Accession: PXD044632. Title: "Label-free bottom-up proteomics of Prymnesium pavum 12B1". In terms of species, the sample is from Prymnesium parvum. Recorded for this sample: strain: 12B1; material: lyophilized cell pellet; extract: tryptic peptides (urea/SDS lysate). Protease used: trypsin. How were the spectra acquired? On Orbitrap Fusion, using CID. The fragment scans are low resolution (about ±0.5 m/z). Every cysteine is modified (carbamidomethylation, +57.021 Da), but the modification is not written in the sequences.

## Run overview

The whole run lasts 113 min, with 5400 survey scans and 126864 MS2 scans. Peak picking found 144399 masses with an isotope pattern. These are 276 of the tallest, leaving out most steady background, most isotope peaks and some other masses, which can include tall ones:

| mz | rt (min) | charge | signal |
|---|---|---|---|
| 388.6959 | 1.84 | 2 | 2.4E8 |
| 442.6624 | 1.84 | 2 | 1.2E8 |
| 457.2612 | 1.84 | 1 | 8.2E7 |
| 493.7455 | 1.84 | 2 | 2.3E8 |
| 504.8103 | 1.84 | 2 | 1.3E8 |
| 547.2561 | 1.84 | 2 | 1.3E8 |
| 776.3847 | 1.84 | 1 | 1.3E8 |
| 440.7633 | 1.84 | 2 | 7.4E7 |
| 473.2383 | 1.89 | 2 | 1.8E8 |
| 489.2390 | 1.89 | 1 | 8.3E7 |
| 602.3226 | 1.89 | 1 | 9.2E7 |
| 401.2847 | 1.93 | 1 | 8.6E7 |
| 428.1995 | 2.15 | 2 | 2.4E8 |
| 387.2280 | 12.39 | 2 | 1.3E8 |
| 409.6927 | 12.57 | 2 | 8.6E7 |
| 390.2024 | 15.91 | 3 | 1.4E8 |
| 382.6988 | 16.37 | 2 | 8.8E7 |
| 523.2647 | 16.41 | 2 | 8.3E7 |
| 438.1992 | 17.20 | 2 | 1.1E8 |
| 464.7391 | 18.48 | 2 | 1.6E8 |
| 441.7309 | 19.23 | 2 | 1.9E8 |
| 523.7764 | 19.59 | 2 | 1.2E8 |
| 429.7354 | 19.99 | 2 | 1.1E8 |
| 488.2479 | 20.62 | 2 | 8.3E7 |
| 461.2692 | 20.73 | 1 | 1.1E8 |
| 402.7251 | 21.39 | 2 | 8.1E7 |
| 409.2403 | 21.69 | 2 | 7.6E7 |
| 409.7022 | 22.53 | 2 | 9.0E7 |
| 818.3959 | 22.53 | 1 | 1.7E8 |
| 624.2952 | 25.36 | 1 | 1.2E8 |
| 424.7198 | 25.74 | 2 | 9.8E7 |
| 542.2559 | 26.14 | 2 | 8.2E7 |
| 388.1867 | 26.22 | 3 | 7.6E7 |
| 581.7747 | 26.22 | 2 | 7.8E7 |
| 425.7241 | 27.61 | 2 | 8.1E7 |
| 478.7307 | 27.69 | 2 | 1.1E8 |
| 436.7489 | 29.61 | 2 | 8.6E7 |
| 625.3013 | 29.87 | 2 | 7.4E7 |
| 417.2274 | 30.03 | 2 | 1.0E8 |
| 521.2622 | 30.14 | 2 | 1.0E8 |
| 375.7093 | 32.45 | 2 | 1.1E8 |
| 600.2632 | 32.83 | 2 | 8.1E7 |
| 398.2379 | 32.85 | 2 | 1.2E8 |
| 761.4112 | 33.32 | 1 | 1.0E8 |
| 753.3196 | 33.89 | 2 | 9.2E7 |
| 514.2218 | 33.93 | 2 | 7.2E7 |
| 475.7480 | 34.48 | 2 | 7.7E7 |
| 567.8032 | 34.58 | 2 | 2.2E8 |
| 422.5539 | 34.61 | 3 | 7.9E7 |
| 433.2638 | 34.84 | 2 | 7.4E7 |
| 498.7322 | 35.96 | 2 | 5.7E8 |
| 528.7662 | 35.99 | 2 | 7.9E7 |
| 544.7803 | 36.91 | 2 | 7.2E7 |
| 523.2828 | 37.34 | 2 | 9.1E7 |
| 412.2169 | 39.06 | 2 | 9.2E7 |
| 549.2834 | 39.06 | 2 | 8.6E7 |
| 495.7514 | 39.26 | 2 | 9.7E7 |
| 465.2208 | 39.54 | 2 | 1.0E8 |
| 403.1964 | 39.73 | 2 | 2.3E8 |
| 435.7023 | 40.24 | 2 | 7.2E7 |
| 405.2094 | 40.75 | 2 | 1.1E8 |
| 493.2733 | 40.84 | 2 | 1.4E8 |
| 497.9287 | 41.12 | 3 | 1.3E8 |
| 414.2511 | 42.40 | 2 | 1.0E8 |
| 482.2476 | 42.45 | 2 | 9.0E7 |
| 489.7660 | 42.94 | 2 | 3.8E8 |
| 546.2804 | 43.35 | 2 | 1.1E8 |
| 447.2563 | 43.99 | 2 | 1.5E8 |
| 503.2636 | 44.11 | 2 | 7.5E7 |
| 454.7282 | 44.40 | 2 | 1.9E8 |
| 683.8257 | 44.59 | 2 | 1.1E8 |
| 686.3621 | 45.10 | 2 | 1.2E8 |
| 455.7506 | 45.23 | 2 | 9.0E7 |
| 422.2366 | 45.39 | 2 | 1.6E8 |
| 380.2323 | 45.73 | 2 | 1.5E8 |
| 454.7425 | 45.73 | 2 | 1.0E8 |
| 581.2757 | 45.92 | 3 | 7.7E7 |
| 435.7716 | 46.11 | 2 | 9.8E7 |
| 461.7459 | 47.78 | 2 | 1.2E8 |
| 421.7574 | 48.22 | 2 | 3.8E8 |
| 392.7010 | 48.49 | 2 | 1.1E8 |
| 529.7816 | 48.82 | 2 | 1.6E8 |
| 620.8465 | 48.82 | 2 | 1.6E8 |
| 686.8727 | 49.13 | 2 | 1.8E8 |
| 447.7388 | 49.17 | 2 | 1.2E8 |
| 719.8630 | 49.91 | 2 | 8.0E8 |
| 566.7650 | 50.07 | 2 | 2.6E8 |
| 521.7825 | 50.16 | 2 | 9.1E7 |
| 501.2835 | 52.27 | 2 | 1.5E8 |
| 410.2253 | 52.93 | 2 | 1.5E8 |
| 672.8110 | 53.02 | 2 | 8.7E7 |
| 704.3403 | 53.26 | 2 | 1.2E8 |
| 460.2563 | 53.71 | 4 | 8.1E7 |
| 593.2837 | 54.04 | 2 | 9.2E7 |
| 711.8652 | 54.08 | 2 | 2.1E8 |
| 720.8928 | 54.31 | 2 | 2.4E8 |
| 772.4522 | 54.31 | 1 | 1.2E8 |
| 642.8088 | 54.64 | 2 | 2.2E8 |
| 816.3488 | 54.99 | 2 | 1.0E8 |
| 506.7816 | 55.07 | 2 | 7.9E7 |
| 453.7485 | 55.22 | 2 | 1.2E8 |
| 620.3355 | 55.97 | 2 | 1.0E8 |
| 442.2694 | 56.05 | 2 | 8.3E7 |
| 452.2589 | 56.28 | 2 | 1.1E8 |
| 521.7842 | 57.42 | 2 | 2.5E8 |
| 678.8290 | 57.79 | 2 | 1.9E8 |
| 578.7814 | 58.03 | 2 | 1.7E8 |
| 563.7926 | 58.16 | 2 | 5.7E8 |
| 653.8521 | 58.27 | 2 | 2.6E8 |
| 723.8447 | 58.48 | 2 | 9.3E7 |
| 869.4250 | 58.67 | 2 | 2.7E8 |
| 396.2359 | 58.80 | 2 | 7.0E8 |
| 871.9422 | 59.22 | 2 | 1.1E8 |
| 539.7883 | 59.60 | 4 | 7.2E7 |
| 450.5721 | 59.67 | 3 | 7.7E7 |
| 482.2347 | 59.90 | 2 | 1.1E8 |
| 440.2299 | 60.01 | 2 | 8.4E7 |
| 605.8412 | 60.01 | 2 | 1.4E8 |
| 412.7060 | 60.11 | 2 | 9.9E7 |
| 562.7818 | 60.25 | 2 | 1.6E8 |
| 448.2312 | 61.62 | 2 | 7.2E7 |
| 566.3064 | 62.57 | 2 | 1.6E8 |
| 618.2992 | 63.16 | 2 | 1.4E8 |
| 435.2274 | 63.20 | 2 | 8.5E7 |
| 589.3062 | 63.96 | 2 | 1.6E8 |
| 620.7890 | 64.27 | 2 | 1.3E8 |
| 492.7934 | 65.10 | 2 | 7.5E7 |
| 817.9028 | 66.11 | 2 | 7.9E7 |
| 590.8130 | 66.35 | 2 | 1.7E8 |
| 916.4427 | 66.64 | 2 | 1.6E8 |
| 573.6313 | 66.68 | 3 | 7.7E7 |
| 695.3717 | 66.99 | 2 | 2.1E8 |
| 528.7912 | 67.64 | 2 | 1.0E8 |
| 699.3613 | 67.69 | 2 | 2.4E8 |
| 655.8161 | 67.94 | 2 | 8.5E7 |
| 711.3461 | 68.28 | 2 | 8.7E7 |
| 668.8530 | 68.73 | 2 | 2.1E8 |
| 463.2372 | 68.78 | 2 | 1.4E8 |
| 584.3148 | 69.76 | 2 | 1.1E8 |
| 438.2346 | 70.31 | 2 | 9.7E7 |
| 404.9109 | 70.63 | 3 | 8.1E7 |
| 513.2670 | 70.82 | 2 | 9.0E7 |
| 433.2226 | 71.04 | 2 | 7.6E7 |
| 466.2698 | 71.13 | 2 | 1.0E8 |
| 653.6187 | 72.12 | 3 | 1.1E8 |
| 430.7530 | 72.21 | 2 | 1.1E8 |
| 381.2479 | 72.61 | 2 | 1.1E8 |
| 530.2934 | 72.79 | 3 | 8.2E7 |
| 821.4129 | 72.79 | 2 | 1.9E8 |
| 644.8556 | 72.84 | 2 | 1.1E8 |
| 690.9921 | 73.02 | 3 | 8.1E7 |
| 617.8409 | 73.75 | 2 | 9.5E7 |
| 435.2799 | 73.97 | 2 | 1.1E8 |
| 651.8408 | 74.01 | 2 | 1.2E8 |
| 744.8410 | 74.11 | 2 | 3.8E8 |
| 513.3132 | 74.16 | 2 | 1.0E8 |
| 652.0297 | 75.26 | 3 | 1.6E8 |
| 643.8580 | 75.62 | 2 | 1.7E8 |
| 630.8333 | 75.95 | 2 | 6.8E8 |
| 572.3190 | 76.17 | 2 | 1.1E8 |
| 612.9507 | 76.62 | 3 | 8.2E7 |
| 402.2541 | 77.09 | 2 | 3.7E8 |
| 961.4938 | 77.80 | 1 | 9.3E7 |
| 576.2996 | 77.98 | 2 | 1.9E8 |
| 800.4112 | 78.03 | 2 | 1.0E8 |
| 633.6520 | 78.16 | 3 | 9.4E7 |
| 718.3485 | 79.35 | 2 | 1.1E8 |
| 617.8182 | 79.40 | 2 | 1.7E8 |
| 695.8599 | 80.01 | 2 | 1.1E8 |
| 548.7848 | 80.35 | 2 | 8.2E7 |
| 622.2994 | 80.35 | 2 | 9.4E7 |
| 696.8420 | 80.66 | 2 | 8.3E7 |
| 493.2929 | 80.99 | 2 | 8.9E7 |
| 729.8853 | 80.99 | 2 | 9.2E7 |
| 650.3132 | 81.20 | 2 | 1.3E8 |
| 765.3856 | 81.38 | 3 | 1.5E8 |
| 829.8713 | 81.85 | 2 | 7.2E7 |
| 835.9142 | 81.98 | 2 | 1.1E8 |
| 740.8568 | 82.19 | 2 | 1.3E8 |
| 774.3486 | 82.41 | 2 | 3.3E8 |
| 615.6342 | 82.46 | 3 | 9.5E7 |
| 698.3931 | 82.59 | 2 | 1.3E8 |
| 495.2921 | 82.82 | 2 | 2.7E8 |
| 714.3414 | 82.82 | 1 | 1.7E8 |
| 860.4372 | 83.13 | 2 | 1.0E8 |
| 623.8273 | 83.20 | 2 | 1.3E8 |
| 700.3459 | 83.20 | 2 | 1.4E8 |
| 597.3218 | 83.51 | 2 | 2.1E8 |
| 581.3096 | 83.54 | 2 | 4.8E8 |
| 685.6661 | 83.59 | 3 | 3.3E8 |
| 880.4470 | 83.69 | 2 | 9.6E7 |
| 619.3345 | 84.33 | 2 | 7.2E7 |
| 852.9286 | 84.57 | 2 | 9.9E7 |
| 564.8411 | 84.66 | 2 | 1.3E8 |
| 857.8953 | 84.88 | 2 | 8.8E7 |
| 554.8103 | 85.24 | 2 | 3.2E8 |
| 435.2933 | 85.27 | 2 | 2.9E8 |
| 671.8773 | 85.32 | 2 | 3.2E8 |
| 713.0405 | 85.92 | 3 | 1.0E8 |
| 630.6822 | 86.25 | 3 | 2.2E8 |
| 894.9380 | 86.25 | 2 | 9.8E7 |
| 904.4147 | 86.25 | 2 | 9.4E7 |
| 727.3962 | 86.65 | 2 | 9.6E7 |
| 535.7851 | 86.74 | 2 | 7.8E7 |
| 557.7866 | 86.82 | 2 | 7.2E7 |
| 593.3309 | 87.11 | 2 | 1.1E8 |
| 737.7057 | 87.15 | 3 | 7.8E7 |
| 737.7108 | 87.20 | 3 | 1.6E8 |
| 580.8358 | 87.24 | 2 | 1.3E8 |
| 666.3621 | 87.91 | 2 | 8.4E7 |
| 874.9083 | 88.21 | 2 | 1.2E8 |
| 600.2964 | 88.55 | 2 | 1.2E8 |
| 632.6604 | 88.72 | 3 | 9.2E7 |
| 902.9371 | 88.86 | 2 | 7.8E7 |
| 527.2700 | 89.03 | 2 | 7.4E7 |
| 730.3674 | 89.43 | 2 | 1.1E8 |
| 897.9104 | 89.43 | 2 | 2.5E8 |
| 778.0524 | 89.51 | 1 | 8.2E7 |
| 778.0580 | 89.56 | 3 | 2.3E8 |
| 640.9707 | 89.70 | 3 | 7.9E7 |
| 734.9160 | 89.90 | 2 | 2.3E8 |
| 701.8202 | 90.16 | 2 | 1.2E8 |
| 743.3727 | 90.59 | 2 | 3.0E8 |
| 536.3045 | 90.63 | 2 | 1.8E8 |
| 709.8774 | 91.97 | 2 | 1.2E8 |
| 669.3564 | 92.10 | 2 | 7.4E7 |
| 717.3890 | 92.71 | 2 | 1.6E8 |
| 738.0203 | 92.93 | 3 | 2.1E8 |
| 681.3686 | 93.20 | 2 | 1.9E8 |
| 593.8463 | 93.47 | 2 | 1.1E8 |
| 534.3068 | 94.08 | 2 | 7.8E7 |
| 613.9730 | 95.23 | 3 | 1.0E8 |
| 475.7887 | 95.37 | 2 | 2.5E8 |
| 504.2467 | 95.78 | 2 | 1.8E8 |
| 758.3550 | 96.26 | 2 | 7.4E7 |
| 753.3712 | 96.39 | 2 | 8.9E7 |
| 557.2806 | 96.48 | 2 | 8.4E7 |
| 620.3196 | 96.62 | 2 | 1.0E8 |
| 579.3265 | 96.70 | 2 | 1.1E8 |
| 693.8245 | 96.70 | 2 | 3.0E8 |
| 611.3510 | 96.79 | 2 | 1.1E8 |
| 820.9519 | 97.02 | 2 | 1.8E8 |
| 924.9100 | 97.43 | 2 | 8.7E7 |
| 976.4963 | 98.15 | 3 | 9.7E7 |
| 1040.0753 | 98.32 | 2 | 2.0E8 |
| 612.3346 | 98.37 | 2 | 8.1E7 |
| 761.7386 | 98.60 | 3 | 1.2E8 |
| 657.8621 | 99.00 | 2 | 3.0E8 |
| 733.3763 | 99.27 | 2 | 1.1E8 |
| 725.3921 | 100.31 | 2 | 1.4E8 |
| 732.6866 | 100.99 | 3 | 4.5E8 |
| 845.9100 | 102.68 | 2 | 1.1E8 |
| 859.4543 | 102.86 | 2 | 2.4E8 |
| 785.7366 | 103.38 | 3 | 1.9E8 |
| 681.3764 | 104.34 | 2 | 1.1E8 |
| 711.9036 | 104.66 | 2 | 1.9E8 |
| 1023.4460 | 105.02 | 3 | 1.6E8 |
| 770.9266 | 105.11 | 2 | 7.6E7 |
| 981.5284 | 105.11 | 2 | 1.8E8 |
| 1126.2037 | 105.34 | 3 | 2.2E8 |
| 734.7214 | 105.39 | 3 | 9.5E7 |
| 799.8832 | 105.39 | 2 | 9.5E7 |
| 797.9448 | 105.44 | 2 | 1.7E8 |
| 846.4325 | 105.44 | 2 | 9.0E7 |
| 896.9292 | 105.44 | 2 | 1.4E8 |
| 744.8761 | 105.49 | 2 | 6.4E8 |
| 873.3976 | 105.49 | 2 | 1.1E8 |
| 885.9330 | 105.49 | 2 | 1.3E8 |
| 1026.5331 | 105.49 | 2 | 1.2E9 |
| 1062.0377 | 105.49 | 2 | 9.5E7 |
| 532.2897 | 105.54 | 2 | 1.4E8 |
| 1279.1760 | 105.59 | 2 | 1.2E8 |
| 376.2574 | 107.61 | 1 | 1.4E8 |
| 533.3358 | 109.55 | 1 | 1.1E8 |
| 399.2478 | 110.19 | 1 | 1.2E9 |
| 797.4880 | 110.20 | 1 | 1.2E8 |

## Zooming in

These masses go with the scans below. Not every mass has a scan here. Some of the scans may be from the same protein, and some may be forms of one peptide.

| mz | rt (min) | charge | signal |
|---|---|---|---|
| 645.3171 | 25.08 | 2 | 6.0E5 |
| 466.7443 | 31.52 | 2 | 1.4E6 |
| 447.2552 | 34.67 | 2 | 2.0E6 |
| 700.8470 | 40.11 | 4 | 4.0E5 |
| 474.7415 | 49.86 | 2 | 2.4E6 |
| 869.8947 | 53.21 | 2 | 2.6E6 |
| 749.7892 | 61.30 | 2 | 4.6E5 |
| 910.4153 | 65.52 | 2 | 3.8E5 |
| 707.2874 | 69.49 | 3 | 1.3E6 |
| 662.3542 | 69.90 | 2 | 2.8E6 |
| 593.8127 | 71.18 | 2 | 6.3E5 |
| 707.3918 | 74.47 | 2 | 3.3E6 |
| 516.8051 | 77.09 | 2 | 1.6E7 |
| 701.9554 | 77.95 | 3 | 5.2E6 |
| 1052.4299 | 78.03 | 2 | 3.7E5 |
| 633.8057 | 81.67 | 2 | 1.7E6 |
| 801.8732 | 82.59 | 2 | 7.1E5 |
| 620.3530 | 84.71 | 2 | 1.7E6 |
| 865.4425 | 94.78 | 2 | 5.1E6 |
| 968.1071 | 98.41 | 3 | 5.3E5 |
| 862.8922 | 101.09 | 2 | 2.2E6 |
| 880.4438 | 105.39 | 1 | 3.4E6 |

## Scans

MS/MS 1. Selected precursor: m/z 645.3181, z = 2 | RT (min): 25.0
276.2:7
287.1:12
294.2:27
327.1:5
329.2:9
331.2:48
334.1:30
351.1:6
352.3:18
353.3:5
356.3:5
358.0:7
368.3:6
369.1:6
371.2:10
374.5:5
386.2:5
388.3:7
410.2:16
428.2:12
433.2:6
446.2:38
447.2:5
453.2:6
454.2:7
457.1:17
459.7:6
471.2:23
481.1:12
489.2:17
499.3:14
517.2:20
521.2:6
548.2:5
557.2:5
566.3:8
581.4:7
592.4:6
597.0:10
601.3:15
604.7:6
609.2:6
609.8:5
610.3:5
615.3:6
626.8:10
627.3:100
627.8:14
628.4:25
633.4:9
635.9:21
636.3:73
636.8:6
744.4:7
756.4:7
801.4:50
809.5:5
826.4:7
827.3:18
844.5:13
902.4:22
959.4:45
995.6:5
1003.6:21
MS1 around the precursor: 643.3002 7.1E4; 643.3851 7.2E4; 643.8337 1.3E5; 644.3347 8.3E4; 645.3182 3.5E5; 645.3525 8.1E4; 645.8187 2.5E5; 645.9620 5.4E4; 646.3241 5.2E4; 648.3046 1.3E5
Top candidate: TGQTTGNLADPSK
Match confidence: 99%
From: Uncharacterized protein (AB1Y20_020161, A0AB34JSS5)
Peak identities: 287.1 is b3, 331.2 is y3, 371.2 is b4-NH3, 388.3 is b4, 428.2 is y4-H2O, 446.2 is y4, 447.2 is y4+i, 471.2 is b5-H2O, 489.2 is b5, 499.3 is y5-H2O, 517.2 is y5, 566.3 is y11(2+), 636.3 is prec-H2O(2+), 744.4 is y7, 756.4 is b8-NH3, 801.4 is y8, 826.4 is b9-H2O, 827.3 is b9-NH3, 844.5 is b9, 902.4 is y9, 959.4 is b10, 1003.6 is y10

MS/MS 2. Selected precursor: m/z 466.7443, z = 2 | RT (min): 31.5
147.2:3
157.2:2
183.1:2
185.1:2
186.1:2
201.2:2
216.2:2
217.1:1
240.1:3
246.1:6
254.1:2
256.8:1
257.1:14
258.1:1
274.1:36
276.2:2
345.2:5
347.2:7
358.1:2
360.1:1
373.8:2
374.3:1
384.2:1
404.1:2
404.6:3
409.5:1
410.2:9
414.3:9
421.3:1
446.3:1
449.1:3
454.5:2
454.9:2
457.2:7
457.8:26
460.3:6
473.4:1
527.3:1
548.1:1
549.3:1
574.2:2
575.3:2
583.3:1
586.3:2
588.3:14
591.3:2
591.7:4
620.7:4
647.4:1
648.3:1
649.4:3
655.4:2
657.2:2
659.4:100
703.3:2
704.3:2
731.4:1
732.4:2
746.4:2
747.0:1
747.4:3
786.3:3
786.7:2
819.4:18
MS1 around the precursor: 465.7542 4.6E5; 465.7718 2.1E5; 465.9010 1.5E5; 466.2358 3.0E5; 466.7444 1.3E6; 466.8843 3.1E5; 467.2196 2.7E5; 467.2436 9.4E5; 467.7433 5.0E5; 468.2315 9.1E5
Top candidate: LCAQLAEK
Match confidence: 99%
From: Acyl-CoA oxidase/dehydrogenase middle domain-containing protein (AB1Y20_018283, A0AB34JNF1)
Peak identities: 147.2 is y1, 246.1 is a2, 257.1 is b2-NH3, 274.1 is b2, 276.2 is y2, 345.2 is b3, 347.2 is y3, 410.2 is y7(2+), 457.8 is prec-H2O(2+), 460.3 is y4, 586.3 is b5, 588.3 is y5, 659.4 is y6, 786.3 is b7, 819.4 is y7

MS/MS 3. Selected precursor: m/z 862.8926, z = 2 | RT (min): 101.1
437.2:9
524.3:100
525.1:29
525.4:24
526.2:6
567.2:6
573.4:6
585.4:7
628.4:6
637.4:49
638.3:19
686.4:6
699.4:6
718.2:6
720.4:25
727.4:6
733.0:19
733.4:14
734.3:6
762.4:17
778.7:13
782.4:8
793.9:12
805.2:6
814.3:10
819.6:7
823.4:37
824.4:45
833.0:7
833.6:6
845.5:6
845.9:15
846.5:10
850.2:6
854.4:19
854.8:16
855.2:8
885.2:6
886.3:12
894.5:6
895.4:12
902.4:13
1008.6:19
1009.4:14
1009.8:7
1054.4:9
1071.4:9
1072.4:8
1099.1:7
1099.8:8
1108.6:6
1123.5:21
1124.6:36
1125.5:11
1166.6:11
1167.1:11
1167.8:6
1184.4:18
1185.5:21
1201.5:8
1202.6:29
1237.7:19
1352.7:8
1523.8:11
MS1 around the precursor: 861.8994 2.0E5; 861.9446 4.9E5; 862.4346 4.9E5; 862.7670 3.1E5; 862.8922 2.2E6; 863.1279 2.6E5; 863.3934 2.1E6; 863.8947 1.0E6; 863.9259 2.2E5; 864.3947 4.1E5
Top candidate: TTGNDLDNAWISFDR
Match confidence: 99%
From: Acyl-CoA oxidase/dehydrogenase middle domain-containing protein (AB1Y20_018283, A0AB34JNF1)
Peak identities: 437.2 is y3, 524.3 is y4, 525.1 is y4+i, 585.4 is b6-NH3, 637.4 is y5, 638.3 is y5+i, 699.4 is b7-H2O, 733.4 is y12(2+), 814.3 is b8-NH3, 823.4 is y6, 894.5 is y7, 902.4 is b9, 1008.6 is y8, 1009.4 is y8+i, 1071.4 is b10-NH3, 1072.4 is b10-NH3+i, 1123.5 is y9, 1201.5 is b11

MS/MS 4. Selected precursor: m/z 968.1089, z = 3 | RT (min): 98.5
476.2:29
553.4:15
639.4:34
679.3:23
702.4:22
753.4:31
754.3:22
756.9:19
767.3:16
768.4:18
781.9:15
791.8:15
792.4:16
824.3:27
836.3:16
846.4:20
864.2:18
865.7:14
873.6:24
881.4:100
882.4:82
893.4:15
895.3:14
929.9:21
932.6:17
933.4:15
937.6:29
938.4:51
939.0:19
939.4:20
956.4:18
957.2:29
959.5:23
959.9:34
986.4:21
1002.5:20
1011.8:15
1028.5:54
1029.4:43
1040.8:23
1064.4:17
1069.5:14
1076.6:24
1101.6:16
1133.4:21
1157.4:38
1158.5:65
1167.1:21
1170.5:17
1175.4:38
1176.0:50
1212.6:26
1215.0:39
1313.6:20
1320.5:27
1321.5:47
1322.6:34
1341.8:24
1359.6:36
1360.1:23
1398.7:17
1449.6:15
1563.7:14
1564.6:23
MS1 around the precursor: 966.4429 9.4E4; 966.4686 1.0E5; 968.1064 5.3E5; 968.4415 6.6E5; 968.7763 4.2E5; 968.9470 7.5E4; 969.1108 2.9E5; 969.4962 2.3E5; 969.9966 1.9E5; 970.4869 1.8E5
Top candidate: FGVLHNVSMGGLQGGGAYEFGANYGEDR
Match confidence: 90%
From: Mitochondrial import receptor subunit TOM40 (AB1Y20_011038, A0AB34INE8)
Peak identities: 476.2 is y4, 639.4 is y5, 753.4 is y6 or y14(2+), 767.3 is b7, 781.9 is y15(2+), 791.8 is b17(2+), 824.3 is y7, 873.6 is b18(2+), 881.4 is y8, 938.4 is b19(2+), 959.9 is y19(2+), 1002.5 is b20-H2O(2+), 1011.8 is b20(2+), 1028.5 is y9, 1029.4 is y9+i, 1157.4 is y10, 1175.4 is y23(2+), 1212.6 is b12, 1320.5 is y11

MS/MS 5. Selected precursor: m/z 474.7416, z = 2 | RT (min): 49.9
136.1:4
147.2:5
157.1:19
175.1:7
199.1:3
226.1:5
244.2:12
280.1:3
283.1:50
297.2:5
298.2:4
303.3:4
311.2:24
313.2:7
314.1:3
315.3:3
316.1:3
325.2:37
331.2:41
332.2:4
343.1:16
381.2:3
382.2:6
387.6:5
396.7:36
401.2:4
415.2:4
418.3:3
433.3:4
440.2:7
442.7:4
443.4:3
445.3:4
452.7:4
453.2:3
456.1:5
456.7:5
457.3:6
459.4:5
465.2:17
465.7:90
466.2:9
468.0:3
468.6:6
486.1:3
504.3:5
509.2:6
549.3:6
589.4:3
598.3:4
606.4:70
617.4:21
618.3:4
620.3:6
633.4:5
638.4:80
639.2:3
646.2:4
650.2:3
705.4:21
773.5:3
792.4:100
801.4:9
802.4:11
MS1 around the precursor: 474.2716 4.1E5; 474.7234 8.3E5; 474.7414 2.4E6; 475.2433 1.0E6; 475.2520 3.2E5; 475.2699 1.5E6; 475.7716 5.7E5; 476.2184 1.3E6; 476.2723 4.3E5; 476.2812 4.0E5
Top candidate: GVSVGDMGVK
Match confidence: 99%
From: Acyl-CoA oxidase/dehydrogenase middle domain-containing protein (AB1Y20_018283, A0AB34JNF1)
Peak identities: 147.2 is y1, 157.1 is b2, 226.1 is b3-H2O, 244.2 is b3, 303.3 is y3, 325.2 is b4-H2O, 343.1 is b4, 382.2 is b5-H2O, 396.7 is y8(2+), 465.7 is prec-H2O(2+), 549.3 is y5, 589.4 is y6-NH3, 606.4 is y6, 646.2 is b7, 705.4 is y7, 792.4 is y8, 802.4 is b9

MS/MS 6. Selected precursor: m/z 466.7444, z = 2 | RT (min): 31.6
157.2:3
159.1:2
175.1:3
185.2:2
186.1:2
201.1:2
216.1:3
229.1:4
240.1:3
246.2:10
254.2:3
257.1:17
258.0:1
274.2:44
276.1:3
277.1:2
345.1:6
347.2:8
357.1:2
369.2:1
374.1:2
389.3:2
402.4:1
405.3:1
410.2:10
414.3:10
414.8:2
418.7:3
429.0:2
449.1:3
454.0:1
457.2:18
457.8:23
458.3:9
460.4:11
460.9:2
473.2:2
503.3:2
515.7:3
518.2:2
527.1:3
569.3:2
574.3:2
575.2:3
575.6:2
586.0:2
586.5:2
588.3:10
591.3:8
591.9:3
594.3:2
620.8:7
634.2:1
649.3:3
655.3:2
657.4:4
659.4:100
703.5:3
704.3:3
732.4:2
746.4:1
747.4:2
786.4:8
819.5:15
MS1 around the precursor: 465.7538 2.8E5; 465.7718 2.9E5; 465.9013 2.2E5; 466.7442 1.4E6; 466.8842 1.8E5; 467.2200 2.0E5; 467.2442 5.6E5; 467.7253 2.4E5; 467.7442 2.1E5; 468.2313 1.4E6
Same precursor as scan 2 and at about the same time. Shared peaks include that scan's b7, y2, y3, y4, y5, y6, y7 and y7(2+).
Top candidate: LCAQLAEK
Match confidence: 99%
From: Acyl-CoA oxidase/dehydrogenase middle domain-containing protein (AB1Y20_018283, A0AB34JNF1)
Peak identities: 246.2 is a2, 257.1 is b2-NH3, 274.2 is b2, 276.1 is y2, 345.1 is b3, 347.2 is y3, 410.2 is y7(2+), 457.8 is prec-H2O(2+), 460.4 is y4, 473.2 is b4, 569.3 is b5-NH3, 588.3 is y5, 657.4 is b6, 659.4 is y6, 786.4 is b7, 819.5 is y7

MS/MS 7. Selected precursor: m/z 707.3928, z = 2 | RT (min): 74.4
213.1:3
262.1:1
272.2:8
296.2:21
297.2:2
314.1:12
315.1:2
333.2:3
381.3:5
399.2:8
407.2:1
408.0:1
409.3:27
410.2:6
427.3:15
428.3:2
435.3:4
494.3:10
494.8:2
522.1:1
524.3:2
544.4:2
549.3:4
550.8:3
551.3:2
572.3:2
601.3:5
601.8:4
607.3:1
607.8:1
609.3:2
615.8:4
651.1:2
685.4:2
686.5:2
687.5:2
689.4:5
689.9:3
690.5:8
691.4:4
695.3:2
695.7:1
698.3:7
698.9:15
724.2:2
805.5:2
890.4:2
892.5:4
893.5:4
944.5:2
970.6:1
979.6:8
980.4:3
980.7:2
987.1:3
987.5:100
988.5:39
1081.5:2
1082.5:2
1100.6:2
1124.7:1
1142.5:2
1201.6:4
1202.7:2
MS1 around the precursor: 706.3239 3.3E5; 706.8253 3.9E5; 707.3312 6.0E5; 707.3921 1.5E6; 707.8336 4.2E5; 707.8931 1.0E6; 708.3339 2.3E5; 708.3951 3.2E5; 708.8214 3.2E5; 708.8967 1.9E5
Top candidate: LVTIPANGVNYPR
Match confidence: 99%
From: Uncharacterized protein (AB1Y20_020161, A0AB34JSS5)
Peak identities: 213.1 is b2, 272.2 is y2, 296.2 is b3-H2O, 314.1 is b3, 399.2 is a4, 409.3 is b4-H2O, 427.3 is b4, 428.3 is b4+i, 435.3 is y3, 494.3 is y9(2+), 549.3 is y4, 550.8 is y10(2+), 651.1 is y12(2+), 890.4 is y8, 979.6 is b10, 987.5 is y9, 988.5 is y9+i, 1100.6 is y10, 1124.7 is b11-H2O, 1201.6 is y11, 1202.7 is y11+i

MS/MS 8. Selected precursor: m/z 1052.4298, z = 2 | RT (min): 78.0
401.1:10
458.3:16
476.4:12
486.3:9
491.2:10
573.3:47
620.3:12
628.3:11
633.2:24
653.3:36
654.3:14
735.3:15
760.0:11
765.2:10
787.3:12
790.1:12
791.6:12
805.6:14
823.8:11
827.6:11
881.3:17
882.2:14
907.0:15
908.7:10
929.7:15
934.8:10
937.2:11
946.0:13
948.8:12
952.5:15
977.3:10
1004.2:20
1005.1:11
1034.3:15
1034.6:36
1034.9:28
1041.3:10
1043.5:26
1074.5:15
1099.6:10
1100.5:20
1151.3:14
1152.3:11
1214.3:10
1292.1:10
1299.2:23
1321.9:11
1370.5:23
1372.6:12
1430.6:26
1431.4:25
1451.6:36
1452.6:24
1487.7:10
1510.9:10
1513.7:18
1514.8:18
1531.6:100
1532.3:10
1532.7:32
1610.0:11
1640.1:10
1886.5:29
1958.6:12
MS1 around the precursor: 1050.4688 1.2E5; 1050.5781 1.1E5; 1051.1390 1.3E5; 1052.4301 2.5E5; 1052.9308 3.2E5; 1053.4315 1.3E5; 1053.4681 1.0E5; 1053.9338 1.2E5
Top candidate: VEDDCDRDFFMTPEEAK
Match confidence: 99%
From: ATP-dependent Clp protease proteolytic subunit (AB1Y20_013127, A0AB34IKN6)
Peak identities: 573.3 is y5, 787.3 is y7-H2O, 952.5 is y8, 1043.5 is prec-H2O(2+), 1099.6 is y9, 1214.3 is y10, 1299.2 is b10, 1370.5 is y11, 1430.6 is b11, 1531.6 is b12, 1886.5 is b15

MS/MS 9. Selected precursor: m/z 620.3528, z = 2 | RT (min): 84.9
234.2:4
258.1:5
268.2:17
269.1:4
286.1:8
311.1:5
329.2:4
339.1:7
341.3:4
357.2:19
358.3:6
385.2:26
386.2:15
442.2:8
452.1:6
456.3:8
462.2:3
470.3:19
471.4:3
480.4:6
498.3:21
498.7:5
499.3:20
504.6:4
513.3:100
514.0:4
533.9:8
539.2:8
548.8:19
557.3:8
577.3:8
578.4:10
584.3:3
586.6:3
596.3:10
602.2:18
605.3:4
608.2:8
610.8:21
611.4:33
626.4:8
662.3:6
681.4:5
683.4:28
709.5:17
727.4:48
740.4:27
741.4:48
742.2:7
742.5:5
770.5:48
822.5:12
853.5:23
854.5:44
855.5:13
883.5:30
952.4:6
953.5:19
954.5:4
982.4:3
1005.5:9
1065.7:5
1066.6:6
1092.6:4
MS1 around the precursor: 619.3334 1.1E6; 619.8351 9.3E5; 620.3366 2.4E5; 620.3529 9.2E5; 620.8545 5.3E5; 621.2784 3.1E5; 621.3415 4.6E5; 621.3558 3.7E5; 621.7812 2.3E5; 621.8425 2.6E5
Top candidate: EGAVLSGIPQLR
Match confidence: 99%
From: Acyl-CoA oxidase/dehydrogenase middle domain-containing protein (AB1Y20_018283, A0AB34JNF1)
Peak identities: 258.1 is b3, 329.2 is a4, 357.2 is b4, 358.3 is b4+i, 442.2 is a5 or y8(2+), 470.3 is b5, 471.4 is b5+i, 513.3 is y4, 539.2 is b6-H2O, 557.3 is b6, 596.3 is b7-H2O, 611.4 is prec-H2O(2+), 626.4 is y5, 683.4 is y6, 709.5 is b8-H2O, 727.4 is b8, 770.5 is y7, 883.5 is y8, 952.4 is b10, 1065.7 is b11

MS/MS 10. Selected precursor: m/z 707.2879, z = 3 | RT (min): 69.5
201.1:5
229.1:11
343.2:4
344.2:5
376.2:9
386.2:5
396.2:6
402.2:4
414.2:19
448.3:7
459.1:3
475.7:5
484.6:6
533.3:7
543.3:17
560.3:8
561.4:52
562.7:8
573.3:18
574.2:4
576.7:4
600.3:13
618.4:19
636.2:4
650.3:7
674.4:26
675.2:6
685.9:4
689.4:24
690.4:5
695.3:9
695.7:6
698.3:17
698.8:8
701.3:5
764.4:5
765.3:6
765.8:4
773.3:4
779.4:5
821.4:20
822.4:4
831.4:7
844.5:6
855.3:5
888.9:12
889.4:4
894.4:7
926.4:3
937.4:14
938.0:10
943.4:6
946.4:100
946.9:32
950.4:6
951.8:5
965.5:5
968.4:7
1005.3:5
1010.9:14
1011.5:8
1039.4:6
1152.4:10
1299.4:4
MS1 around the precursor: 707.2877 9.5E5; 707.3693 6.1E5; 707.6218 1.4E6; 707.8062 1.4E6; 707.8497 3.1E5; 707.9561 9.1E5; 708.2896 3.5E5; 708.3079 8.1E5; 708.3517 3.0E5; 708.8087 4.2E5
Compared with scan 8, this peptide measures about 16.00 Da heavier. The peaks in common include that scan's b10 and y5. Shifted by that mass: that scan's y8 to 968.4.
Top candidate: VEDDCDRDFFM(ox)TPEEAK
Match confidence: 99%
From: ATP-dependent Clp protease proteolytic subunit (AB1Y20_013127, A0AB34IKN6)
Peak identities: 229.1 is b2, 344.2 is b3, 475.7 is y8-H2O(2+), 484.6 is y8(2+), 573.3 is y5, 574.2 is y5+i, 576.7 is b9(2+), 650.3 is b10(2+), 674.4 is y6, 675.2 is y6+i, 765.3 is b12-H2O(2+), 821.4 is y7, 831.4 is y13(2+), 888.9 is y14(2+), 937.4 is y15-H2O(2+), 946.4 is y15(2+), 950.4 is y8-H2O, 951.8 is b15(2+), 968.4 is y8, 1005.3 is b8, 1010.9 is y16(2+), 1152.4 is b9, 1299.4 is b10

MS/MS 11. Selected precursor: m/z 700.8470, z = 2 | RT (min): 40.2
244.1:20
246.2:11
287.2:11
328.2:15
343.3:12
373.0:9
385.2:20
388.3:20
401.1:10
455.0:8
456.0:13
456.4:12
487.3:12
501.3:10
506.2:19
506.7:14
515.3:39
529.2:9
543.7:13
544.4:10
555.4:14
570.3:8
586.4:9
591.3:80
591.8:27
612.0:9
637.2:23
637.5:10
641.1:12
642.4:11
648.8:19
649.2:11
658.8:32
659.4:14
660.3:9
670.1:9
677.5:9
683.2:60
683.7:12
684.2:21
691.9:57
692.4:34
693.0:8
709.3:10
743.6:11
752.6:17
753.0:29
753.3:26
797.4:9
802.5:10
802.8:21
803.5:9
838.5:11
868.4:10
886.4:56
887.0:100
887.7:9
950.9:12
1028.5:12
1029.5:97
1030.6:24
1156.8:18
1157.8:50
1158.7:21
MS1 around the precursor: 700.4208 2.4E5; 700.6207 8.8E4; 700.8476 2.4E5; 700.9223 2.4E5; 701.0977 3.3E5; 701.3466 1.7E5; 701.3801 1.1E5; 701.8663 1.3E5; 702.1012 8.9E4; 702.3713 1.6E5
Top candidate: unassigned

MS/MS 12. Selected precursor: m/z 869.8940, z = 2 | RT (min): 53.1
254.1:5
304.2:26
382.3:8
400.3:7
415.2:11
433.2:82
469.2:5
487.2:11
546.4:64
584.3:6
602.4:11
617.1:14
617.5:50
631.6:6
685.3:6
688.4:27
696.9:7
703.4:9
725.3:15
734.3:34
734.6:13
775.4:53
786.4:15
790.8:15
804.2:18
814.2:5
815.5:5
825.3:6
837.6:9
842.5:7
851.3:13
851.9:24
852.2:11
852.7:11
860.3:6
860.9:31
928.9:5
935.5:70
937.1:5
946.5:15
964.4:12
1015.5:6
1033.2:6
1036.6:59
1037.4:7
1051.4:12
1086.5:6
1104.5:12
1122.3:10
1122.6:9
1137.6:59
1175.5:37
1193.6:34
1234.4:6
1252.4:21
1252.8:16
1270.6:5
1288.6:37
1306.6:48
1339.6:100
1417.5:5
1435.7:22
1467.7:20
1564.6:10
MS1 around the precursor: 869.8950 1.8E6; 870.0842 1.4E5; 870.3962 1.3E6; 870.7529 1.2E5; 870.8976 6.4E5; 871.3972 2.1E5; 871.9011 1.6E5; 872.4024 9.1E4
Top candidate: GTIQSDTTCSAALEER
Match confidence: 99%
From: Mitochondrial import receptor subunit TOM40 (AB1Y20_011038, A0AB34INE8)
Peak identities: 254.1 is b3-H2O, 304.2 is y2, 382.3 is b4-H2O, 400.3 is b4, 415.2 is y3-H2O, 433.2 is y3, 469.2 is b5-H2O, 487.2 is b5, 546.4 is y4, 584.3 is b6-H2O, 602.4 is b6, 617.5 is y5, 685.3 is b7-H2O, 688.4 is y6, 703.4 is b7, 725.3 is y13-H2O(2+), 734.3 is y13(2+), 775.4 is y7, 786.4 is b8-H2O, 790.8 is y14(2+), 860.9 is prec-H2O(2+), 935.5 is y8, 946.5 is b9-H2O, 964.4 is b9, 1036.6 is y9, 1037.4 is y9+i, 1051.4 is b10, 1104.5 is b11-H2O, 1122.6 is b11, 1137.6 is y10, 1175.5 is b12-H2O, 1193.6 is b12, 1234.4 is y11-H2O, 1288.6 is b13-H2O, 1306.6 is b13, 1339.6 is y12, 1417.5 is b14-H2O, 1435.7 is b14, 1467.7 is y13, 1564.6 is b15

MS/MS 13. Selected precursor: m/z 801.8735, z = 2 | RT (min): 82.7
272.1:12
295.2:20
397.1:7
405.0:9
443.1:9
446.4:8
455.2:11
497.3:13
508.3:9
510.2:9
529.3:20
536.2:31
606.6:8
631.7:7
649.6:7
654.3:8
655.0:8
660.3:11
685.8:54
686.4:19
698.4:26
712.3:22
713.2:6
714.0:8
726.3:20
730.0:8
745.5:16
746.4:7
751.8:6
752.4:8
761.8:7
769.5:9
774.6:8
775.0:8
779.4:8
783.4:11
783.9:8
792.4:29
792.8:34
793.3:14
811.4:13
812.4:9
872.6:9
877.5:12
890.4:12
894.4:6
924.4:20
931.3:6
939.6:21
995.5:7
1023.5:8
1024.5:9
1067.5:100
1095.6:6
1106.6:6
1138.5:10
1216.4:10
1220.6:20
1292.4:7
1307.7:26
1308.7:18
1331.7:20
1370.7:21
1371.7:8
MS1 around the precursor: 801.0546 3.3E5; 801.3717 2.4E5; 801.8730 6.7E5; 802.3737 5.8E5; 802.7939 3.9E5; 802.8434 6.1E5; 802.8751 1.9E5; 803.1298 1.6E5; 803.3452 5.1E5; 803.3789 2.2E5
Top candidate: GLYMAPDEPEIDPR
Match confidence: 80%
Not ruled out: FM(ox)SPQALVSDAEYK with an M+1 precursor, 10%
More than one sequence is compatible with the scan.
From: ATP-dependent Clp protease proteolytic subunit (AB1Y20_013127, A0AB34IKN6), if the peptide is right
Peak identities for the first candidate: 272.1 is y2, 508.3 is a5, 536.2 is b5, 726.3 is y6, 792.8 is prec-H2O(2+), 877.5 is b8, 1067.5 is y9, 1138.5 is y10, 1216.4 is b11, 1331.7 is b12

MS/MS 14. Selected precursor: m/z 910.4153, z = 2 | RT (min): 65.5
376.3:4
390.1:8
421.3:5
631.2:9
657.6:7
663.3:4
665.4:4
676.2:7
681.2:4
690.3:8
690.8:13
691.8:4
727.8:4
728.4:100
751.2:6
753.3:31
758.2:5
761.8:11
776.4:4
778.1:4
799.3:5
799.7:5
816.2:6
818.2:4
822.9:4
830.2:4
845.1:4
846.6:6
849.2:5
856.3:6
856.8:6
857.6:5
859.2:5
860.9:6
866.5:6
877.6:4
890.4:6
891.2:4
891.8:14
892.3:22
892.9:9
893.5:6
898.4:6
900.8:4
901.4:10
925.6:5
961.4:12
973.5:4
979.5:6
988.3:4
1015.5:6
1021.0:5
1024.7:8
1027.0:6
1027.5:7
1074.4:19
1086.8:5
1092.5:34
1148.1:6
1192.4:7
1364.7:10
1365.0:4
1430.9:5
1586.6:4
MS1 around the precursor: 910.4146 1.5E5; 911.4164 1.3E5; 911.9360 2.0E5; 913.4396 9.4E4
Top candidate: LAISAGDDDYAPPGGGESK
Match confidence: 90%
From: Phosphoglycerate mutase (2,3-diphosphoglycerate-dependent) (AB1Y20_021332, A0AB34JLS1)
Peak identities: 631.2 is y7, 728.4 is y8, 761.8 is y16(2+), 799.3 is y9, 901.4 is prec-H2O(2+), 1074.4 is b11-H2O, 1092.5 is b11, 1364.7 is y14, 1586.6 is b17

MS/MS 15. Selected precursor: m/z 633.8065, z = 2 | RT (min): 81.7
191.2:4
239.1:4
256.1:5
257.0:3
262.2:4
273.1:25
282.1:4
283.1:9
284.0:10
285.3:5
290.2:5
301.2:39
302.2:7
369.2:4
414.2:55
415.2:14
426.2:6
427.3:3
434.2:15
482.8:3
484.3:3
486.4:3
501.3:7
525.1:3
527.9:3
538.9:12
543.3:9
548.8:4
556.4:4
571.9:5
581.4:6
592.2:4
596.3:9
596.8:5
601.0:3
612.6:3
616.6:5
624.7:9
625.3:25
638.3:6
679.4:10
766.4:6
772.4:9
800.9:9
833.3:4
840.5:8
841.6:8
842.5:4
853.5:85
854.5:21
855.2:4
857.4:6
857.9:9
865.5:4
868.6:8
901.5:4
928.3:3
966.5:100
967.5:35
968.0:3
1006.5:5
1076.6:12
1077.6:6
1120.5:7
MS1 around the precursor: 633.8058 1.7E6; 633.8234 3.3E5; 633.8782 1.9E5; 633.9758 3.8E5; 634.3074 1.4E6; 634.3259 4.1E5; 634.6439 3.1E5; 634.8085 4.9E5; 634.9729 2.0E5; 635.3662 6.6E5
Top candidate: NWISQGFTADK
Match confidence: 99%
From: Acyl-CoA oxidase/dehydrogenase middle domain-containing protein (AB1Y20_018283, A0AB34JNF1)
Peak identities: 262.2 is y2, 273.1 is a2, 283.1 is b2-H2O, 284.0 is b2-NH3, 301.2 is b2, 414.2 is b3, 415.2 is b3+i, 434.2 is y4, 484.3 is b4-NH3, 501.3 is b4, 581.4 is y5, 624.7 is prec-H2O(2+), 638.3 is y6, 766.4 is y7, 833.3 is b7, 853.5 is y8, 854.5 is y8+i, 966.5 is y9, 967.5 is y9+i, 1120.5 is b10

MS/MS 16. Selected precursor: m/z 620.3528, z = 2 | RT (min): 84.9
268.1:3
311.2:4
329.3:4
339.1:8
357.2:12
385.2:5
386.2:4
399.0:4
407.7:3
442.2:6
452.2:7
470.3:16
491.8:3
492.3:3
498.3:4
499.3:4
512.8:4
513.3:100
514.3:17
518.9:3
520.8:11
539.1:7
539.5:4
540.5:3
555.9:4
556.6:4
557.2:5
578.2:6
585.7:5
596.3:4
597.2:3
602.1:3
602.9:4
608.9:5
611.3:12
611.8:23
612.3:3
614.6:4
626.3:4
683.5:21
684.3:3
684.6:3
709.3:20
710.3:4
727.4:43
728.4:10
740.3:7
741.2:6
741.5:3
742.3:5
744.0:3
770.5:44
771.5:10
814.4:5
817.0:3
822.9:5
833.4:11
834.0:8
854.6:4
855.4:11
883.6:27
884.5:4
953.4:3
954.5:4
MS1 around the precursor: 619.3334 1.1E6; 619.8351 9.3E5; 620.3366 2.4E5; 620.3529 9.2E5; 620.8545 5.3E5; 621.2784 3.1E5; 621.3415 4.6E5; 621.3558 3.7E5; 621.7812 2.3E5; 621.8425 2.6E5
The same precursor as scan 9 and at about the same time. Shared peaks include scan 9's b4, b5, b8, y4, y5, y6, y7 and y8.
Top candidate: EGAVLSGIPQLR
Match confidence: 99%
From: Acyl-CoA oxidase/dehydrogenase middle domain-containing protein (AB1Y20_018283, A0AB34JNF1)
Peak identities: 329.3 is a4, 357.2 is b4, 452.2 is b5-H2O, 470.3 is b5, 513.3 is y4, 514.3 is y4+i, 596.3 is b7-H2O, 611.3 is prec-H2O(2+), 626.3 is y5, 683.5 is y6, 709.3 is b8-H2O, 710.3 is b8-H2O+i, 727.4 is b8, 728.4 is b8+i, 770.5 is y7, 771.5 is y7+i, 883.6 is y8, 884.5 is y8+i

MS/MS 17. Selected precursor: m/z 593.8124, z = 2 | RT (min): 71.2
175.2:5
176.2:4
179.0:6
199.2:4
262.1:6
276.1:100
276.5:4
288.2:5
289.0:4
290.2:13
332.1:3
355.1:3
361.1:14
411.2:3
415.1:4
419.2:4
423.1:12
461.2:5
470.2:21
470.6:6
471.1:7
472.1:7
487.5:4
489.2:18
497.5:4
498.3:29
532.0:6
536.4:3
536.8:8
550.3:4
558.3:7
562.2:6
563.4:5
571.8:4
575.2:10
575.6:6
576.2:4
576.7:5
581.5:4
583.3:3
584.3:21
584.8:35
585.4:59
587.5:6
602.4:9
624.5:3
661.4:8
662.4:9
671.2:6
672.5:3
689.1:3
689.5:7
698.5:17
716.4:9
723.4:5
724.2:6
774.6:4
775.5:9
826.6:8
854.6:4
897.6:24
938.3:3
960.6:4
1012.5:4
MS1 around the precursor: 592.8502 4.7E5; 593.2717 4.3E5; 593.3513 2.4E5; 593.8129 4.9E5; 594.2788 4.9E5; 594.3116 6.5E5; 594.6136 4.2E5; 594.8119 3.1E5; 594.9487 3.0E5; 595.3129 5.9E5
Top candidate: CEAQLSPLLR
Match confidence: 99%
From: Acyl-CoA oxidase/dehydrogenase middle domain-containing protein (AB1Y20_018283, A0AB34JNF1)
Peak identities: 175.2 is y1, 262.1 is a2, 288.2 is y2, 290.2 is b2, 361.1 is b3, 461.2 is a4, 489.2 is b4, 498.3 is y4, 584.3 is b5-H2O, 584.8 is prec-H2O(2+), 602.4 is b5, 661.4 is a6, 689.5 is b6, 698.5 is y6, 826.6 is y7, 897.6 is y8, 1012.5 is b9

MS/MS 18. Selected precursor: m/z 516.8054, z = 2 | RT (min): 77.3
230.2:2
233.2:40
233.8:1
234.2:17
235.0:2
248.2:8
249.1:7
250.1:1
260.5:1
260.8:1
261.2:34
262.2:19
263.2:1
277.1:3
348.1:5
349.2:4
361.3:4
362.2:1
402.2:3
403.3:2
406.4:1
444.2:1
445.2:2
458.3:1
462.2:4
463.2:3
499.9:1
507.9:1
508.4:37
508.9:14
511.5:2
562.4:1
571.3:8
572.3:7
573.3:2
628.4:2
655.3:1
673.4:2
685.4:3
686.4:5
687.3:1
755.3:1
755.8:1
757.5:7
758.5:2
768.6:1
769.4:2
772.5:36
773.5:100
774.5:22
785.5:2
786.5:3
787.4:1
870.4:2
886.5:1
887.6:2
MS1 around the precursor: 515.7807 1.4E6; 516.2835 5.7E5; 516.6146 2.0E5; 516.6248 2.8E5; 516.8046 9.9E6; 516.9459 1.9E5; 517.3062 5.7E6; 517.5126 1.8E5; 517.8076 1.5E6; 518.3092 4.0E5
Top candidate: unidentified

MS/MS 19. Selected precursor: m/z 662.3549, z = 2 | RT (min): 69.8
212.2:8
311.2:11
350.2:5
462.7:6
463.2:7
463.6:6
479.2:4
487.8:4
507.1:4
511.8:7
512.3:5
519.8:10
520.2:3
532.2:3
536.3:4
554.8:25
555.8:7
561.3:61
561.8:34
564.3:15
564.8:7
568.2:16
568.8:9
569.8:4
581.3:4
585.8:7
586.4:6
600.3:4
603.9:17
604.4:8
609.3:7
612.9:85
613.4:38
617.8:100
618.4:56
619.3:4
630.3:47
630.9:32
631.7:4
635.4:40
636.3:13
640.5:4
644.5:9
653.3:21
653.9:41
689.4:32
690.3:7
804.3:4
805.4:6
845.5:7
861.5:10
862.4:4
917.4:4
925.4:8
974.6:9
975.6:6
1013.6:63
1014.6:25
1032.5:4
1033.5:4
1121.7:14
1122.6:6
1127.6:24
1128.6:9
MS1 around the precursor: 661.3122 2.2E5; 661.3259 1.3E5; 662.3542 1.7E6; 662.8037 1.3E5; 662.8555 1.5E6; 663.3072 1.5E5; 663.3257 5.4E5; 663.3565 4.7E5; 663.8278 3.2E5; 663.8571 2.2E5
Top candidate: VPNPARPELM(ox)IA
Match confidence: 99%
From: ATP-dependent Clp protease proteolytic subunit (AB1Y20_013127, A0AB34IKN6)
Peak identities: 311.2 is b3, 350.2 is y3, 463.2 is y4, 479.2 is b5, 561.3 is b10(2+), 564.3 is y10(2+), 603.9 is y11-H2O(2+), 612.9 is y11(2+), 617.8 is b11(2+), 635.4 is b6, 636.3 is b6+i, 653.3 is prec-H2O(2+), 689.4 is y6, 690.3 is y6+i, 845.5 is y7, 861.5 is b8, 862.4 is b8+i, 974.6 is b9, 975.6 is b9+i, 1013.6 is y9, 1014.6 is y9+i, 1121.7 is b10, 1122.6 is b10+i, 1127.6 is y10, 1128.6 is y10+i

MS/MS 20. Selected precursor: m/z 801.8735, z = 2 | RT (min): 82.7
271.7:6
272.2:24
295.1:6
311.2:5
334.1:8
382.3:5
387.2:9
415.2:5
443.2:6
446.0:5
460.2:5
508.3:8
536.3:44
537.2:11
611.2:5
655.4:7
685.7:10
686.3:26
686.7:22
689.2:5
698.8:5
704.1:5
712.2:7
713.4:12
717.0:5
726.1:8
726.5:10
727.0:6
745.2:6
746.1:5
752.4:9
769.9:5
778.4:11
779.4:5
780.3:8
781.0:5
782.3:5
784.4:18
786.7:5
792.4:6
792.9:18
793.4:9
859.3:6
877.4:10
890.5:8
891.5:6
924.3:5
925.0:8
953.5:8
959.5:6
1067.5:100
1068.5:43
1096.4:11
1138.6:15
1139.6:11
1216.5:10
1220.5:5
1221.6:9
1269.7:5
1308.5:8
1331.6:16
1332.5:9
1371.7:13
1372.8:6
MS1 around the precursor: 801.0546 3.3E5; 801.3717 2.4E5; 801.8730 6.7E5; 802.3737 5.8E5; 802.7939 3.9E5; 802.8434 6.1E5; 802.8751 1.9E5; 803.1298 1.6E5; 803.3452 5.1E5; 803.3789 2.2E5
Top candidate: GLYMAPDEPEIDPR
Match confidence: 99%
From: ATP-dependent Clp protease proteolytic subunit (AB1Y20_013127, A0AB34IKN6)
Peak identities: 272.2 is y2, 334.1 is b3, 387.2 is y3, 508.3 is a5, 536.3 is b5, 537.2 is b5+i, 717.0 is y12(2+), 726.5 is y6, 792.9 is prec-H2O(2+), 859.3 is b8-H2O, 877.4 is b8, 953.5 is y8-NH3, 1067.5 is y9, 1068.5 is y9+i, 1138.6 is y10, 1139.6 is y10+i, 1216.5 is b11, 1269.7 is y11, 1331.6 is b12, 1332.5 is b12+i

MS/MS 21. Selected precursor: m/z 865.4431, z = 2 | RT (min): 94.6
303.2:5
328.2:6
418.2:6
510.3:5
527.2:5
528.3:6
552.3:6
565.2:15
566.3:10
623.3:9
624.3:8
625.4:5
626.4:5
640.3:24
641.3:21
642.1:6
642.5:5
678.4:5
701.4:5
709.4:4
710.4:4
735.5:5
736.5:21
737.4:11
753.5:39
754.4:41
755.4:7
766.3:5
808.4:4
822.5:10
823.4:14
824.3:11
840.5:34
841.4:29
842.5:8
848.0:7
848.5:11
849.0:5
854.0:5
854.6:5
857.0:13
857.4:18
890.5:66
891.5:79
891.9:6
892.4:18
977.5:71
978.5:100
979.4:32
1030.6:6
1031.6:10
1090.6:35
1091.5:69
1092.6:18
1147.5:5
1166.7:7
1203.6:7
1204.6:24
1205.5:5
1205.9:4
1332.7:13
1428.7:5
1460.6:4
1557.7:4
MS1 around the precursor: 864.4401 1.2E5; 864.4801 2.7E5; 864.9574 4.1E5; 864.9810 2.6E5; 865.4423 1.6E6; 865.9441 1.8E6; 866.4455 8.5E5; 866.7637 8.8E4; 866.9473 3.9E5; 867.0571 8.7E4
Top candidate: AQAQQILSPDIFDGAR
Match confidence: 99%
From: Mitochondrial import receptor subunit TOM40 (AB1Y20_011038, A0AB34INE8)
Peak identities: 303.2 is y3, 418.2 is y4, 510.3 is b5-NH3, 527.2 is b5, 565.2 is y5, 623.3 is b6-NH3, 640.3 is b6, 678.4 is y6, 735.5 is b7-H2O, 736.5 is b7-NH3, 737.4 is b7-NH3+i, 753.5 is b7, 822.5 is b8-H2O, 823.4 is b8-NH3, 840.5 is b8, 857.4 is prec-NH3(2+), 890.5 is y8, 977.5 is y9, 1090.6 is y10, 1203.6 is y11

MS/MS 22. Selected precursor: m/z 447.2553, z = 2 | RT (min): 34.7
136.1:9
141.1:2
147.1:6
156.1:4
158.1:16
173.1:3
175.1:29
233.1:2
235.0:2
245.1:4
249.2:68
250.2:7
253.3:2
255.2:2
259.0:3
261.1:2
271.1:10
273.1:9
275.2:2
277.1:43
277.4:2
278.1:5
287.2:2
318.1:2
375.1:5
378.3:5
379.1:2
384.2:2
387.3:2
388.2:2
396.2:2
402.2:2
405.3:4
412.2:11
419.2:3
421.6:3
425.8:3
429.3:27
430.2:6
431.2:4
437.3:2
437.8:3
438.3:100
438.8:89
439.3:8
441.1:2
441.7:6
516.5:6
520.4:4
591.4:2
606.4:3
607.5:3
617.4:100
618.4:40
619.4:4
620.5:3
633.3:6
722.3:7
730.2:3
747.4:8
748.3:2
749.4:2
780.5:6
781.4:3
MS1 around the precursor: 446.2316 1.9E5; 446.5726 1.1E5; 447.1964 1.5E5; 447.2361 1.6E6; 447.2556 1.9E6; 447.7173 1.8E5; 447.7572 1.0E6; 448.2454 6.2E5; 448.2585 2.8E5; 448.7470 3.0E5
Top candidate: LYTQLQK
Match confidence: 98%
From: Uncharacterized protein (AB1Y20_020161, A0AB34JSS5)
Peak identities: 136.1 is imm. Y, 147.1 is y1, 249.2 is a2, 275.2 is y2, 277.1 is b2, 378.3 is b3, 438.3 is prec-H2O(2+), 516.5 is y4, 617.4 is y5, 618.4 is y5+i, 747.4 is b6, 748.3 is b6+i, 780.5 is y6, 781.4 is y6+i

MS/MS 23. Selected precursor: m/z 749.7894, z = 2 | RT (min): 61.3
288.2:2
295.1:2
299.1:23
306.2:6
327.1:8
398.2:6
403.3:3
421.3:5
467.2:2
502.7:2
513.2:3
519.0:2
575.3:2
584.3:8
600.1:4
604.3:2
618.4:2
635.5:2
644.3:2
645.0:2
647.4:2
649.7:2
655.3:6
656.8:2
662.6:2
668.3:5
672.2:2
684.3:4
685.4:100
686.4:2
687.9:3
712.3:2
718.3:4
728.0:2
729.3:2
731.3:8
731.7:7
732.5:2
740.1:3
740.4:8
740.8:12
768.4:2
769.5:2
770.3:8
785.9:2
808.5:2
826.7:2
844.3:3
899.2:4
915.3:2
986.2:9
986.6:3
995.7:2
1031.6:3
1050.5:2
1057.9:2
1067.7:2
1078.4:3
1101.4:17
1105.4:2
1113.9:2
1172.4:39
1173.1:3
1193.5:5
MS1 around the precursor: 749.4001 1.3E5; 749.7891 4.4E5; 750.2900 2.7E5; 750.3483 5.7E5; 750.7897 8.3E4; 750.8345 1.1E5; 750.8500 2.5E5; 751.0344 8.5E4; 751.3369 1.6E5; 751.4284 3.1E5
Top candidate: YYADSEDAYDMR
Match confidence: 99%
From: N-acetyltransferase domain-containing protein (AB1Y20_011064, A0AB34INI8)
Peak identities: 288.2 is y2-H2O, 299.1 is a2, 306.2 is y2, 327.1 is b2, 398.2 is b3, 403.3 is y3-H2O, 421.3 is y3, 513.2 is b4, 584.3 is y4, 600.1 is b5, 655.3 is y5, 668.3 is y11(2+), 729.3 is b6, 740.8 is prec-H2O(2+), 770.3 is y6, 844.3 is b7, 899.2 is y7, 915.3 is b8, 986.2 is y8, 1078.4 is b9, 1101.4 is y9, 1172.4 is y10, 1193.5 is b10

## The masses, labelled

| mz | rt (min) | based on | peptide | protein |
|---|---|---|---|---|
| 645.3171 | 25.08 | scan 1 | TGQTTGNLADPSK | Uncharacterized protein (A0AB34JSS5) |
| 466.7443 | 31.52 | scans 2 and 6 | LCAQLAEK | Acyl-CoA oxidase/dehydrogenase middle domain-containing protein (A0AB34JNF1) |
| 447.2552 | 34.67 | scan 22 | LYTQLQK | Uncharacterized protein (A0AB34JSS5) |
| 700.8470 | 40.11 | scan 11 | unlabelled | - |
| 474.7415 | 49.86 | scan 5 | GVSVGDMGVK | Acyl-CoA oxidase/dehydrogenase middle domain-containing protein (A0AB34JNF1) |
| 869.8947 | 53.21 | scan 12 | GTIQSDTTCSAALEER | Mitochondrial import receptor subunit TOM40 (A0AB34INE8) |
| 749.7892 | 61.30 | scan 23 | YYADSEDAYDMR | N-acetyltransferase domain-containing protein (A0AB34INI8) |
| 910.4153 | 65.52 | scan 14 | LAISAGDDDYAPPGGGESK | Phosphoglycerate mutase (2,3-diphosphoglycerate-dependent) (A0AB34JLS1) |
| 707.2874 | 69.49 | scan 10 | VEDDCDRDFFM(ox)TPEEAK | ATP-dependent Clp protease proteolytic subunit (A0AB34IKN6) |
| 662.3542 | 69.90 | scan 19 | VPNPARPELM(ox)IA | ATP-dependent Clp protease proteolytic subunit (A0AB34IKN6) |
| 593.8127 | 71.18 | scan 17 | CEAQLSPLLR | Acyl-CoA oxidase/dehydrogenase middle domain-containing protein (A0AB34JNF1) |
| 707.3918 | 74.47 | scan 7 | LVTIPANGVNYPR | Uncharacterized protein (A0AB34JSS5) |
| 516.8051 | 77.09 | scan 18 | unlabelled | - |
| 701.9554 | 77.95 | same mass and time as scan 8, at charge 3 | VEDDCDRDFFMTPEEAK | ATP-dependent Clp protease proteolytic subunit (A0AB34IKN6) |
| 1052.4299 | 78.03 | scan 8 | VEDDCDRDFFMTPEEAK | ATP-dependent Clp protease proteolytic subunit (A0AB34IKN6) |
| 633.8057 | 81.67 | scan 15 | NWISQGFTADK | Acyl-CoA oxidase/dehydrogenase middle domain-containing protein (A0AB34JNF1) |
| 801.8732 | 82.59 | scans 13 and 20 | GLYMAPDEPEIDPR | ATP-dependent Clp protease proteolytic subunit (A0AB34IKN6) |
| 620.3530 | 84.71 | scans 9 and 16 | EGAVLSGIPQLR | Acyl-CoA oxidase/dehydrogenase middle domain-containing protein (A0AB34JNF1) |
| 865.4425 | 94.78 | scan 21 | AQAQQILSPDIFDGAR | Mitochondrial import receptor subunit TOM40 (A0AB34INE8) |
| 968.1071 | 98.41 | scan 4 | FGVLHNVSMGGLQGGGAYEFGANYGEDR | Mitochondrial import receptor subunit TOM40 (A0AB34INE8) |
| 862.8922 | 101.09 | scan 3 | TTGNDLDNAWISFDR | Acyl-CoA oxidase/dehydrogenase middle domain-containing protein (A0AB34JNF1) |
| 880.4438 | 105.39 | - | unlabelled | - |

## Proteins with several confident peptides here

- Scans 1, 7 and 22: 3 peptides of Uncharacterized protein (AB1Y20_020161, A0AB34JSS5). These scans cover residues 170-182, 215-227 and 231-237 of its 280 residues.
- Scans 2, 3, 5, 6, 9, 15, 16 and 17: 6 peptides of Acyl-CoA oxidase/dehydrogenase middle domain-containing protein (AB1Y20_018283, A0AB34JNF1). These scans cover residues 181-191, 223-247, 322-333, 353-362 and 459-466 of its 507 residues.
- Scans 4, 12 and 21: 3 peptides of Mitochondrial import receptor subunit TOM40 (AB1Y20_011038, A0AB34INE8). These scans cover residues 20-35, 46-73 and 238-253 of its 283 residues.
- Scans 8, 10, 19 and 20: 3 peptides of ATP-dependent Clp protease proteolytic subunit (AB1Y20_013127, A0AB34IKN6). These scans cover residues 53-66, 239-255 and 270-281 of its 281 residues. Scan 13 may belong here too.